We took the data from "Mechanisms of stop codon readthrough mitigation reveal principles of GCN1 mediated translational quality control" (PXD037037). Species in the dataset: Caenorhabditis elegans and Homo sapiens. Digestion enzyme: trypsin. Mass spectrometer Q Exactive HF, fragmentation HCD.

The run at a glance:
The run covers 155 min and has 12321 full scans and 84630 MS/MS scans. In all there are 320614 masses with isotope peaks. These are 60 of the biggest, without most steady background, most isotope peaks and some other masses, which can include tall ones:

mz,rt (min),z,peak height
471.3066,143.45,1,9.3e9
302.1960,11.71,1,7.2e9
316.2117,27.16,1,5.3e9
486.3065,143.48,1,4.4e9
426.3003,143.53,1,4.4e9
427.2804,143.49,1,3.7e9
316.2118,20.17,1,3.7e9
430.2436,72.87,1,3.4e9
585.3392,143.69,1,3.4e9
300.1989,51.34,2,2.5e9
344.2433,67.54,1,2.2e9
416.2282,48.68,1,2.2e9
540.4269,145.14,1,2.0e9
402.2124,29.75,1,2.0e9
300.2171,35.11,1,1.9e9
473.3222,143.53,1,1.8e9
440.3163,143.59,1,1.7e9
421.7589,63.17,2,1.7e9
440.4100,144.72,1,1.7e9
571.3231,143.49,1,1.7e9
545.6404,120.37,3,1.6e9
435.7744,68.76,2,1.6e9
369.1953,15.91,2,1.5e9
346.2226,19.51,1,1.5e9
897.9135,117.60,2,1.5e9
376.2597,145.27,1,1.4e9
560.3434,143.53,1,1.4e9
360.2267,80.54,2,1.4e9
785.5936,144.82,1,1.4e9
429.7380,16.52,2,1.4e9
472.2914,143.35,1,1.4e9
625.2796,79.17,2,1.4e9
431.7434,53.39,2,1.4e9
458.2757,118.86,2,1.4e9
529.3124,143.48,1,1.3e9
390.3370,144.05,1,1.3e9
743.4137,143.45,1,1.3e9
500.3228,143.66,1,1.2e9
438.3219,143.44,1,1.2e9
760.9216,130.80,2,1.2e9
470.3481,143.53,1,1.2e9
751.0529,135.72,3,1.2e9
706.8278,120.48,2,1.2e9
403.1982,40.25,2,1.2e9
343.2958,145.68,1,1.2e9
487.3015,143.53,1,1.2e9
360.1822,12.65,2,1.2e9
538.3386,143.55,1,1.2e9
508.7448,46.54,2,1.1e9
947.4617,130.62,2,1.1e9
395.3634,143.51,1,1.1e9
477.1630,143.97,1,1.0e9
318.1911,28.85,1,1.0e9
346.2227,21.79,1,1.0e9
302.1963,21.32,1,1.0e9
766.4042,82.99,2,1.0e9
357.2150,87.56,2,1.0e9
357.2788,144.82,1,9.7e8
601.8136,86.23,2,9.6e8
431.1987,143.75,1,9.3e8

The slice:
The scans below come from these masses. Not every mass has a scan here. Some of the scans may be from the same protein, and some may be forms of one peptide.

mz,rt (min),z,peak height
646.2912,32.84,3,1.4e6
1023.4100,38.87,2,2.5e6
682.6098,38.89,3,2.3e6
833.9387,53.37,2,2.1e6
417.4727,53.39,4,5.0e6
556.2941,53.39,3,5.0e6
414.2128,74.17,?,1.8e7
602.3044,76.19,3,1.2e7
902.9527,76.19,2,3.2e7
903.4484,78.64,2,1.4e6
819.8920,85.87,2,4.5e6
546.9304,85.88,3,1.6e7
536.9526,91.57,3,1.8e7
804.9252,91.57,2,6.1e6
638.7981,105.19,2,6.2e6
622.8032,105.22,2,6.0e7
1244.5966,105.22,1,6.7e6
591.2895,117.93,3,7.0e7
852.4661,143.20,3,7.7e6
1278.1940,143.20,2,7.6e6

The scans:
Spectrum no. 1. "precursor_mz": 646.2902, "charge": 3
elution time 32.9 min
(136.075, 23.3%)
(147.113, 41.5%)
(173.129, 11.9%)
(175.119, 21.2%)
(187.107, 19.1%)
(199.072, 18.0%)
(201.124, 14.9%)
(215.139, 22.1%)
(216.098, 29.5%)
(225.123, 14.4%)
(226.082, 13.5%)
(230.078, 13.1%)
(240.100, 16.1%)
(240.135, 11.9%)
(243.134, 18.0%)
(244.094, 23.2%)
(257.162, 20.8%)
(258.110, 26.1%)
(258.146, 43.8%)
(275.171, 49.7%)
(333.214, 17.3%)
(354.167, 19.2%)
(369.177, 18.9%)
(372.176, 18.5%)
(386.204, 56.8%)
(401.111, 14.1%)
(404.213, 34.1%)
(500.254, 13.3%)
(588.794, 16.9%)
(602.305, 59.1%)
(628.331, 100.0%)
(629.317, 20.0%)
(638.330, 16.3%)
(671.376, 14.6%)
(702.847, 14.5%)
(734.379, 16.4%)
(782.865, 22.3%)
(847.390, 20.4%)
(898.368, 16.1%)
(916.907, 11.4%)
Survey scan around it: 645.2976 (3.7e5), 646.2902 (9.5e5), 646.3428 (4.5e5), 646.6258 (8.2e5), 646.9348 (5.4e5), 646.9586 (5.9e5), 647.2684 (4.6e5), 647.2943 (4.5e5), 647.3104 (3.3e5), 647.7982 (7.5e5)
Likeliest peptide: NEEC[Carbamidomethyl]EVENDRISEK[Carboxymethyl]K (prob. 0.70)
From: Vitellogenin-5 (vit-5, P06125) (or a close relative), if the peptide is right
Matched peaks: y1 = 147.113, a2 = 216.098, b2 = 244.094, y12(2+) = 782.865, y13(2+) = 847.390, y10-H2O(2+) = 629.317, y2 = 333.214, y9(2+) = 588.794, y10(2+) = 638.330, y11(2+) = 702.847, b2-H2O = 226.082

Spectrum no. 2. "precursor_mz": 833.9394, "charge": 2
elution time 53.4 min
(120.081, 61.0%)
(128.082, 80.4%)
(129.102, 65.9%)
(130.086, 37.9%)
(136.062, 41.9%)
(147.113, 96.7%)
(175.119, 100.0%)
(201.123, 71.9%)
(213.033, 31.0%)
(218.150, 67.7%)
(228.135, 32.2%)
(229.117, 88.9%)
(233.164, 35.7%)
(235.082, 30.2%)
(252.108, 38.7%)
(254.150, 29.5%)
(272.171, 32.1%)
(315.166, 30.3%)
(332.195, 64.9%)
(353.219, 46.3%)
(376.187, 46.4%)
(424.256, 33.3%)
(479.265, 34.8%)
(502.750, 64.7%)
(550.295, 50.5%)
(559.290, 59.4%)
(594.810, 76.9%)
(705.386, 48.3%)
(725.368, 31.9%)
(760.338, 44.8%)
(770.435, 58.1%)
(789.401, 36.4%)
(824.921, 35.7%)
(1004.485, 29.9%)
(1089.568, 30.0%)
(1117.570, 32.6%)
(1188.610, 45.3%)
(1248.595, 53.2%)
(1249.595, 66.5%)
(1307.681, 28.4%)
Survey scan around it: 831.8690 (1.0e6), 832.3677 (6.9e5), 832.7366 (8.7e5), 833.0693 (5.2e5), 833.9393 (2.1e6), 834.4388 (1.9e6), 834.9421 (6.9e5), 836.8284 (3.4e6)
Likeliest peptide: EQPHREVQLAFNAK (prob. 0.99)
From: Vitellogenin-5 (vit-5, P06125)
Matched peaks: y1 = 147.113, internal EV = 229.117, b10(2+) = 594.810, y2-NH3 = 201.123, y2 = 218.150, y1-H2O = 129.102, y3 = 332.195, b8(2+) = 502.750, imm F = 120.081, b9(2+) = 559.290, y5 = 550.295, y12(2+) = 705.386, b10 = 1188.610, b6-NH3 = 760.338, y1-NH3 = 130.086, parent-H2O(2+) = 824.921, y4 = 479.265, b9 = 1117.570, internal VQ = 228.135, b12(2+) = 725.368, y3-NH3 = 315.166, b8 = 1004.485

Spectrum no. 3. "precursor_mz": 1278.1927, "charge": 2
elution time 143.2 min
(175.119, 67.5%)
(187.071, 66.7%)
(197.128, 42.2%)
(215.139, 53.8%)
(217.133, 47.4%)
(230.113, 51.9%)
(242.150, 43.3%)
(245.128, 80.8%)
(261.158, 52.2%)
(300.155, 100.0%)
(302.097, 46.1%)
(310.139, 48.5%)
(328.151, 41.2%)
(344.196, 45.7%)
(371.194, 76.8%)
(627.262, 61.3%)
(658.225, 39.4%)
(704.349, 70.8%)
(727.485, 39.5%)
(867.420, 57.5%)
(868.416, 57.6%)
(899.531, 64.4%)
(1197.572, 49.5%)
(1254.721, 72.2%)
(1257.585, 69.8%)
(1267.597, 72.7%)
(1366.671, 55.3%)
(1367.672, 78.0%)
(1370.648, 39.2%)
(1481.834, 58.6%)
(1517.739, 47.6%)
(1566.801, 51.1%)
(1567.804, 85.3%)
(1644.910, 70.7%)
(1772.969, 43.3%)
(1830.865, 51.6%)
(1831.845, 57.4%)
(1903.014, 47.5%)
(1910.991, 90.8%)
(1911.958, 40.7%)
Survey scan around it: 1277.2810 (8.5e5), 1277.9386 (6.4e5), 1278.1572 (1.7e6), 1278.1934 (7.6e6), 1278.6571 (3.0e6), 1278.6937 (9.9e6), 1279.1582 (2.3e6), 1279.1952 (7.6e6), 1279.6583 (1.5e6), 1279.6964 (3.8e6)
Likeliest peptide: VNPTELEQYNIEILGDNLIVIR (prob. 0.90)
From: Vitellogenin-5 (vit-5, P06125) (or a close relative)
Matched peaks: y11 = 1254.721, y14 = 1644.910, y1 = 175.119, y8 = 899.531, y13 = 1481.834, y15 = 1772.969, y6 = 727.485

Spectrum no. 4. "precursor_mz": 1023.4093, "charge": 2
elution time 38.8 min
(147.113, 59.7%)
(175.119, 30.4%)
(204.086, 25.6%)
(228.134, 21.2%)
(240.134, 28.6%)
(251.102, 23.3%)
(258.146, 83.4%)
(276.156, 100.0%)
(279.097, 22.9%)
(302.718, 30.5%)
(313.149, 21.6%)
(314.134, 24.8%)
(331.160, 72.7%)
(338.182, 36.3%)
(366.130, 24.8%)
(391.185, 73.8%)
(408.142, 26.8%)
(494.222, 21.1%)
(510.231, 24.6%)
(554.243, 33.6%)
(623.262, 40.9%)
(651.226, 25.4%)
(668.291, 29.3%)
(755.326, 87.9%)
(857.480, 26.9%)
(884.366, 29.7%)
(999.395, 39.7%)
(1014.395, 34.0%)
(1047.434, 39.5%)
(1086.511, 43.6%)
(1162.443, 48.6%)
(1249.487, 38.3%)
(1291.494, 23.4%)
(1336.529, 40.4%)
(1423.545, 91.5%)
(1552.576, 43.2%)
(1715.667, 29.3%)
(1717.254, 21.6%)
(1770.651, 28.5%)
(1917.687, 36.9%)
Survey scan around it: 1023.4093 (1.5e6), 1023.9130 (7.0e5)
Likeliest peptide: KSDYESSSDYESNYDEK (prob. 0.99)
From: Vitellogenin-5 (vit-5, P06125) (or a close relative)
Matched peaks: y2 = 276.156, y12 = 1423.545, y6 = 755.326, y2-H2O = 258.146, y3 = 391.185, b3 = 331.160, y1 = 147.113, b10 = 1162.443, y13 = 1552.576, b5 = 623.262, y11 = 1336.529, b9 = 999.395, y8 = 1047.434, y10 = 1249.487, y16 = 1917.687, parent-H2O(2+) = 1014.395, y4 = 554.243, b8 = 884.366, y5 = 668.291, y14 = 1715.667, b15 = 1770.651, internal DYE = 408.142, internal SDY = 366.130, b3-NH3 = 314.134, b11 = 1291.494, internal DY-CO = 251.102, internal DY = 279.097, b3-H2O = 313.149, b4 = 494.222

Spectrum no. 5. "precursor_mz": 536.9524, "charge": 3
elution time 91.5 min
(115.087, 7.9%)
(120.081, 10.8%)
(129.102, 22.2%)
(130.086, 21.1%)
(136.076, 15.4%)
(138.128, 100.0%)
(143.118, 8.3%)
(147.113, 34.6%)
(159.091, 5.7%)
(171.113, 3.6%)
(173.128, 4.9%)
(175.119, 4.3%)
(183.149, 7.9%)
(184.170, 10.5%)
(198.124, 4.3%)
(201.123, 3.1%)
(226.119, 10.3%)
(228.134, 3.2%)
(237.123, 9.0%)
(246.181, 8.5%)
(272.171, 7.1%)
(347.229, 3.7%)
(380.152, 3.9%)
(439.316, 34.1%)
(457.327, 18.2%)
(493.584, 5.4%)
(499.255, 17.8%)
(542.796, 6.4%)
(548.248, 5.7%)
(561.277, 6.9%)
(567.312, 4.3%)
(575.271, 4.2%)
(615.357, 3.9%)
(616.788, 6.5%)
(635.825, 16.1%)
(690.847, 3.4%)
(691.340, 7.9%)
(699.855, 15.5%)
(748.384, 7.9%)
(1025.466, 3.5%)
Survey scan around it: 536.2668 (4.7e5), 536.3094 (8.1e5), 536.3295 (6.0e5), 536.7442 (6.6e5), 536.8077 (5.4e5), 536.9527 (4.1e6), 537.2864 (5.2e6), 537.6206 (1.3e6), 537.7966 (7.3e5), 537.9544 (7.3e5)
Likeliest peptide: LPQGEVRFDGYTVK (prob. 0.99)
From: Vitellogenin-5 (vit-5, P06125)
Matched peaks: y1 = 147.113, y1-H2O = 129.102, y1-NH3 = 130.086, y13(3+) = 499.255, y11(2+) = 635.825, y12(2+) = 699.855, imm Y = 136.076, imm F = 120.081, y2 = 246.181, y13(2+) = 748.384, y12-NH3(2+) = 691.340, a2 = 183.149, y9(2+) = 542.796, y5 = 567.312, y3 = 347.229, y12-H2O(2+) = 690.847

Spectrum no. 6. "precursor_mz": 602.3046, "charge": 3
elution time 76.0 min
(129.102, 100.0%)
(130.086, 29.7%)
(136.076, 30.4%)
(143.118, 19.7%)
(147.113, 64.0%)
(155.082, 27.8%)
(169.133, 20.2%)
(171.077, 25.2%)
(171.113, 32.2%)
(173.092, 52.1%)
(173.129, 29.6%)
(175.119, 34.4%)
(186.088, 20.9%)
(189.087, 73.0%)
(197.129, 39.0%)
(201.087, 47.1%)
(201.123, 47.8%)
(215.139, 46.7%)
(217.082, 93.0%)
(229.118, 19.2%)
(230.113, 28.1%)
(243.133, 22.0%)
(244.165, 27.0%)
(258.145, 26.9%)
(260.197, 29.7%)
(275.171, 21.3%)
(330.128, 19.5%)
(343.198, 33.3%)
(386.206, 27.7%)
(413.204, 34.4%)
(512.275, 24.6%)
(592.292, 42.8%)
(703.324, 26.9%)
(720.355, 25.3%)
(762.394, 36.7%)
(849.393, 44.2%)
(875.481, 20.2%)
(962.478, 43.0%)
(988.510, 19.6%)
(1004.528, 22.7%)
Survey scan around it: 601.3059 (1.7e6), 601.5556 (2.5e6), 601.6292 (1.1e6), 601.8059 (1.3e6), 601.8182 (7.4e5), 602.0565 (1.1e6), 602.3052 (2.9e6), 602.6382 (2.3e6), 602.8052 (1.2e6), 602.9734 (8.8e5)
Likeliest peptide: SEITVNAQLEQSTEQK (prob. 0.90)
From: Vitellogenin-5 (vit-5, P06125)
Matched peaks: y1-H2O = 129.102, b2 = 217.082, a2 = 189.087, y1 = 147.113, internal TV = 201.123, internal IT = 215.139, y7 = 849.393, y8 = 962.478, y5 = 592.292, internal IT-H2O = 197.129, b4-H2O = 413.204, y1-NH3 = 130.086, internal TV-CO = 173.129, y3-H2O = 386.206, y2-NH3 = 258.145, y6-NH3 = 703.324, y6 = 720.355, b5-H2O = 512.275, internal EI = 243.133, y2 = 275.171, internal NA = 186.088

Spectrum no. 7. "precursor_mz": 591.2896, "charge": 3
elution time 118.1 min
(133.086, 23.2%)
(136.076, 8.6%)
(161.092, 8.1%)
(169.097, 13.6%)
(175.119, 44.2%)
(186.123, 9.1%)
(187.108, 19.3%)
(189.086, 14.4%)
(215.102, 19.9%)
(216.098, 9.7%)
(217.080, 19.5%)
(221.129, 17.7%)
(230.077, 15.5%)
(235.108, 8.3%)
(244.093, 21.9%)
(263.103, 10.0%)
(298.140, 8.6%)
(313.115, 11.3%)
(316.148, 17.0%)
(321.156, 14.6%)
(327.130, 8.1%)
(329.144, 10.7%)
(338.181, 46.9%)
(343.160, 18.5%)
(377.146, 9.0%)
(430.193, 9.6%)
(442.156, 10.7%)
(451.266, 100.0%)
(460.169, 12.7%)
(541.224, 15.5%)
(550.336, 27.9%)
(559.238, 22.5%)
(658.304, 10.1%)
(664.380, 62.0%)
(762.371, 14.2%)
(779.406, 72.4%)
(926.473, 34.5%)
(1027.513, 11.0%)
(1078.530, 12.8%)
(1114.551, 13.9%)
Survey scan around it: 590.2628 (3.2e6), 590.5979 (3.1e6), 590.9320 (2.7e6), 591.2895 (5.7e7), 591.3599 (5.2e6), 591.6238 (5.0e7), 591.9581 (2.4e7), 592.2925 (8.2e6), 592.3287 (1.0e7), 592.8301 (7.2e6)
Likeliest peptide: VDQSEVSTFDNVIYR (prob. 0.99)
From: Vitellogenin-5 (vit-5, P06125) (or a close relative)
Matched peaks: y3 = 451.266, y6 = 779.406, y5 = 664.380, y2 = 338.181, y1 = 175.119, y7 = 926.473, y4 = 550.336, b5 = 559.238, internal DQ = 244.093, b2 = 215.102, internal SE = 217.080, a2 = 187.108, b3 = 343.160, internal SEV = 316.148, internal DN = 230.077, b5-H2O = 541.224, y2-NH3 = 321.156, internal ST = 189.086, y6-NH3 = 762.371, y9 = 1114.551, internal DQSE = 460.169, y8 = 1027.513, internal DNV = 329.144, b6 = 658.304, internal FD = 263.103, internal QS = 216.098, b4 = 430.193, internal FDN = 377.146, imm Y = 136.076, internal SEV-H2O = 298.140, internal FD-CO = 235.108, internal ST-CO = 161.092

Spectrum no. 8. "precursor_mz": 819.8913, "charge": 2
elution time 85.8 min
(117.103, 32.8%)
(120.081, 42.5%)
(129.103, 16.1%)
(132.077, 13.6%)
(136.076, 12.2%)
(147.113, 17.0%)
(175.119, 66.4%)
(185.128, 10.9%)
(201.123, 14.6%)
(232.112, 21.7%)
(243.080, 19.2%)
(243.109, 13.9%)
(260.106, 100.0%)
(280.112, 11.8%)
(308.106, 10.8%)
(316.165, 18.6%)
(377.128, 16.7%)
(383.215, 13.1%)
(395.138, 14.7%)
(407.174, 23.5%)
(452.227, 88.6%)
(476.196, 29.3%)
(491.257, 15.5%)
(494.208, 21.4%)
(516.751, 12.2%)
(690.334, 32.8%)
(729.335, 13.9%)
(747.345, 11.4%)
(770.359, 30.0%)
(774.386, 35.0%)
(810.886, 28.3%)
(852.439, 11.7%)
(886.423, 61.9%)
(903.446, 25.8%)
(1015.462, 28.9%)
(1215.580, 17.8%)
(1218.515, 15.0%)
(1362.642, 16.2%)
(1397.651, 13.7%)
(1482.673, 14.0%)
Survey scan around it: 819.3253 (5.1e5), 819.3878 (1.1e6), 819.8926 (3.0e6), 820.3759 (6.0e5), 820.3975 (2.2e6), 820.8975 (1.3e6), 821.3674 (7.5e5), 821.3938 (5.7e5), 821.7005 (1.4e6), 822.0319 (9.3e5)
Likeliest peptide: VC[Carbamidomethyl]FSIEPVSEC[Carbamidomethyl]RR (prob. 0.99)
From: Vitellogenin-5 (vit-5, P06125) (or a close relative)
Matched peaks: b2 = 260.106, y7(2+) = 452.227, y1 = 175.119, y7-NH3 = 886.423, imm F = 120.081, y11(2+) = 690.334, y12(2+) = 770.359, b4-H2O = 476.196, y8-NH3 = 1015.462, parent-H2O(2+) = 810.886, y7 = 903.446, b3 = 407.174, a2 = 232.112, b4 = 494.208, y10-NH3 = 1215.580, internal C[Carbamidomethyl]FS-H2O = 377.128, y11-NH3 = 1362.642, y3 = 491.257, internal C[Carbamidomethyl]FS = 395.138, internal SI = 201.123, internal PVSEC[Carbamidomethyl]R = 729.335, y8(2+) = 516.751, internal C[Carbamidomethyl]F-CO = 280.112, internal C[Carbamidomethyl]F = 308.106

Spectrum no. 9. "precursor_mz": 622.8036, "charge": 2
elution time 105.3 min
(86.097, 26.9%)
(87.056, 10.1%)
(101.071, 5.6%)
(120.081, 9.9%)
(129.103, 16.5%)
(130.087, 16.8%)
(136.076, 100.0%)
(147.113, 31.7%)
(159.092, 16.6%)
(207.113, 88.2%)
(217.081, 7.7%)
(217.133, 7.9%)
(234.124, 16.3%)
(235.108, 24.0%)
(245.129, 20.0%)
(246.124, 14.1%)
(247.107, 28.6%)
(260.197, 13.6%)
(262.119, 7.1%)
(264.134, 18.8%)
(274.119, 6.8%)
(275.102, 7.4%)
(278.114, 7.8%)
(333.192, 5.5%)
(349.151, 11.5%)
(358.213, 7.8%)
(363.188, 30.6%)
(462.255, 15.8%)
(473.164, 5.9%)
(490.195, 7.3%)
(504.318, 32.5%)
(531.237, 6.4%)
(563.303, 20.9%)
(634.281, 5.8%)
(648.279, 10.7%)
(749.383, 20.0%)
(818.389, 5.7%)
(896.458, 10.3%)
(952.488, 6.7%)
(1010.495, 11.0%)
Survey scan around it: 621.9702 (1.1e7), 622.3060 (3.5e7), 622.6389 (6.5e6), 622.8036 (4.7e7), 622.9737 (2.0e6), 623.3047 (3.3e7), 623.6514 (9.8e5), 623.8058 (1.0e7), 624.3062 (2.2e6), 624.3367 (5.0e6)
Likeliest peptide: AYNFWTVSEK (prob. 0.99)
From: Vitellogenin-5 (vit-5, P06125) (or a close relative)
Matched peaks: imm Y = 136.076, a2 = 207.113, y1 = 147.113, y3 = 363.188, b2 = 235.108, y5 = 563.303, y6 = 749.383, y1-NH3 = 130.087, imm W = 159.092, y1-H2O = 129.103, internal NF-CO = 234.124, y4 = 462.255, b3 = 349.151, y8 = 1010.495, y7 = 896.458, imm N = 87.056, imm F = 120.081, internal YN = 278.114, internal SE = 217.081, internal NF = 262.119

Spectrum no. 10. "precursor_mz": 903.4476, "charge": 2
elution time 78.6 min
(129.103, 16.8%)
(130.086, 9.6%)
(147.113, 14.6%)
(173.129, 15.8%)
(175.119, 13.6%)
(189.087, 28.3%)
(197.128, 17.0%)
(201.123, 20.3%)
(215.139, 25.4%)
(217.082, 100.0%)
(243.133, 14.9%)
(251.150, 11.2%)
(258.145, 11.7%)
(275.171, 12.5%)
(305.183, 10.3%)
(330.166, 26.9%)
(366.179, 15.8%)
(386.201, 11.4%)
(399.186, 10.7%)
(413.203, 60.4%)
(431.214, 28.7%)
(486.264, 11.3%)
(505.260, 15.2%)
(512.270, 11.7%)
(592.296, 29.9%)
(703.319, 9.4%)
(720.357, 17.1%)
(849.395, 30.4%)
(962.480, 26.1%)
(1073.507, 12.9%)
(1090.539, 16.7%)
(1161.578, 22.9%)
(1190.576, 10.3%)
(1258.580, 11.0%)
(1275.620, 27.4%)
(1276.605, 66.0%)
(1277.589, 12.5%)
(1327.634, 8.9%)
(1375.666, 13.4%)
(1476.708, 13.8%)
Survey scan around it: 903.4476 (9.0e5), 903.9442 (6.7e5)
Against scan 6, the neutral mass is about 0.99 Da heavier. Recurring here: that scan's b2, y1, y2, y5, y6, y7 and y8.
Likeliest peptide: SEITVN[Deamidated]AQLEQSTEQK (prob. 0.98)
From: Vitellogenin-5 (vit-5, P06125)
Matched peaks: b2 = 217.082, y11 = 1276.605, b4-H2O = 413.203, y7 = 849.395, y5 = 592.296, b4 = 431.214, a2 = 189.087, b3 = 330.166, y8 = 962.480, internal IT = 215.139, y10 = 1161.578, internal TV = 201.123, y6 = 720.357, internal IT-H2O = 197.128, y1-H2O = 129.103, y9 = 1090.539, internal TV-CO = 173.129, y4 = 505.260, internal EI = 243.133, y1 = 147.113, y13 = 1476.708, y12 = 1375.666, y9-NH3 = 1073.507, y2 = 275.171, b5-H2O = 512.270, y2-NH3 = 258.145, y3-H2O = 386.201, y11-H2O = 1258.580, y1-NH3 = 130.086, y6-NH3 = 703.319

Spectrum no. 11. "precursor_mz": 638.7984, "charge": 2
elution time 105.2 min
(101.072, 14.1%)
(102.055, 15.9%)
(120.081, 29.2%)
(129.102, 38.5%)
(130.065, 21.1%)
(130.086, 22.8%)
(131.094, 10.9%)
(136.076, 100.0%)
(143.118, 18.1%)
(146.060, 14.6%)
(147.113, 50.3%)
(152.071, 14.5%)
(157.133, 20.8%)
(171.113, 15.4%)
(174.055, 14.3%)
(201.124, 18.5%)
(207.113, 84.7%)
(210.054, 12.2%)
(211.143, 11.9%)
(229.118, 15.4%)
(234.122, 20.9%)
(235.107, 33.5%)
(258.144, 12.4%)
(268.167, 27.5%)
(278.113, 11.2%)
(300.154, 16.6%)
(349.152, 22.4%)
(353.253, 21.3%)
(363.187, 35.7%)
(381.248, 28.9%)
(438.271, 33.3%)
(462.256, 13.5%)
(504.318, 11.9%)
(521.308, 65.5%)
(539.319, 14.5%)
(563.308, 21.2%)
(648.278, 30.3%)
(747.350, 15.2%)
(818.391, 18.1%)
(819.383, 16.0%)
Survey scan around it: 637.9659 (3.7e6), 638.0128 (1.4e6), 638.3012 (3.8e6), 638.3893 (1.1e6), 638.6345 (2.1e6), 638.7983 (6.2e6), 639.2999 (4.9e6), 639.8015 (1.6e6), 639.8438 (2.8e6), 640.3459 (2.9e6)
Relative to scan 9, the neutral mass is about 31.99 Da heavier. Shared peaks include scan 9's b2, b3, y1, y3, y4 and y5.
Likeliest peptide: AYNFW[Dioxidation]TVSEK (prob. 0.85)
From: Vitellogenin-5 (vit-5, P06125) (or a close relative)
Matched peaks: imm Y = 136.076, a2 = 207.113, y1 = 147.113, y1-H2O = 129.102, y3 = 363.187, b2 = 235.107, imm F = 120.081, y1-NH3 = 130.086, b3 = 349.152, y5 = 563.308, internal TV = 201.124, imm E = 102.055, y4 = 462.256, y2-H2O = 258.144, internal YN = 278.113

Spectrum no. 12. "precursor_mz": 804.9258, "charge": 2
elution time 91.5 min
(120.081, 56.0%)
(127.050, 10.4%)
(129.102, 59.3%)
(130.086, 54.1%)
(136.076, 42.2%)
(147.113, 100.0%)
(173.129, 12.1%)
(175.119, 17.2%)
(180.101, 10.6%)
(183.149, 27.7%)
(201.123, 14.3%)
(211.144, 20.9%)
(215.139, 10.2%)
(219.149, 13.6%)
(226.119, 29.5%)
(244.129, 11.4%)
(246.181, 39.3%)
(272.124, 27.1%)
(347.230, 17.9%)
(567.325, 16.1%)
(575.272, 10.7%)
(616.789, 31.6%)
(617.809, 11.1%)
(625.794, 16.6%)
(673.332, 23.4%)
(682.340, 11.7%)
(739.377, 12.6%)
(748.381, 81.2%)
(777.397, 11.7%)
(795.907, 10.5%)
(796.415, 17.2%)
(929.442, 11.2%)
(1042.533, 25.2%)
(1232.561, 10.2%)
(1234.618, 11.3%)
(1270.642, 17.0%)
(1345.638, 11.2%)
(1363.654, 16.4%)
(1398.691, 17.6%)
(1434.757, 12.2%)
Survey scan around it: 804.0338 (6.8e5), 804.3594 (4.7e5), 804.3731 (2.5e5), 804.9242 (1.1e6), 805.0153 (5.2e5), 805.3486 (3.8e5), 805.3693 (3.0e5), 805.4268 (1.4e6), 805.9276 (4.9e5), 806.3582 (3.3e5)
The same neutral mass as scan 5, in a different charge state and at about the same time. Shared peaks include scan 5's y1, y2, y3 and y13(2+).
Likeliest peptide: LPQGEVRFDGYTVK (prob. 0.99)
From: Vitellogenin-5 (vit-5, P06125)
Matched peaks: y1 = 147.113, y13(2+) = 748.381, y1-H2O = 129.102, imm F = 120.081, y1-NH3 = 130.086, imm Y = 136.076, y2 = 246.181, internal PQ = 226.119, a2 = 183.149, b9 = 1042.533, b12-H2O(2+) = 673.332, b2 = 211.144, y3 = 347.230, y12 = 1398.691, parent-NH3(2+) = 796.415, y11 = 1270.642, b12 = 1363.654, internal TV = 201.123, y13-H2O(2+) = 739.377, internal TV-CO = 173.129, y6 = 682.340

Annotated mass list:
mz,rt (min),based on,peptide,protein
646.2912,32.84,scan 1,NEEC[Carbamidomethyl]EVENDRISEK[Carboxymethyl]K (uncertain),"vit-5 (or a close relative), if the peptide is right"
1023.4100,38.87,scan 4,KSDYESSSDYESNYDEK,vit-5 (or a close relative)
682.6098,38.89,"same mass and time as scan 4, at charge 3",KSDYESSSDYESNYDEK,vit-5 (or a close relative)
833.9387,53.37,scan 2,EQPHREVQLAFNAK,vit-5
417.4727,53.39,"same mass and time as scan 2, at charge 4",EQPHREVQLAFNAK,vit-5
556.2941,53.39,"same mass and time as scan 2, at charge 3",EQPHREVQLAFNAK,vit-5
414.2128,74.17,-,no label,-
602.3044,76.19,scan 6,SEITVNAQLEQSTEQK,vit-5
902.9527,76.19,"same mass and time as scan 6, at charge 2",SEITVNAQLEQSTEQK,vit-5
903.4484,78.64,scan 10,SEITVN[Deamidated]AQLEQSTEQK,vit-5
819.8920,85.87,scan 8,VC[Carbamidomethyl]FSIEPVSEC[Carbamidomethyl]RR,vit-5 (or a close relative)
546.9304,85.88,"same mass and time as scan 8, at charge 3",VC[Carbamidomethyl]FSIEPVSEC[Carbamidomethyl]RR,vit-5 (or a close relative)
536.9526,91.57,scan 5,LPQGEVRFDGYTVK,vit-5
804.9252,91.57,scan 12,LPQGEVRFDGYTVK,vit-5
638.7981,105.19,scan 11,AYNFW[Dioxidation]TVSEK,vit-5 (or a close relative)
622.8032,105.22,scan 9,AYNFWTVSEK,vit-5 (or a close relative)
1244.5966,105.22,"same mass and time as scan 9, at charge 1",AYNFWTVSEK,vit-5 (or a close relative)
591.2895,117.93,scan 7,VDQSEVSTFDNVIYR,vit-5 (or a close relative)
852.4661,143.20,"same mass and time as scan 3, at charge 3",VNPTELEQYNIEILGDNLIVIR,vit-5 (or a close relative)
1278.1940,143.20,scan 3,VNPTELEQYNIEILGDNLIVIR,vit-5 (or a close relative)

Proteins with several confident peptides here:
- Scans 2, 3, 4, 5, 6, 7, 8, 9, 10, 11 and 12: 8 peptides of Vitellogenin-5 (vit-5, P06125). These scans cover residues 1145-1158, 1165-1180, 1233-1242, 1310-1324, 1387-1422, 1497-1513 and 1532-1544 of its 1603 residues. 5 of the peptides could also come from a close relative. Scan 1 may belong here too.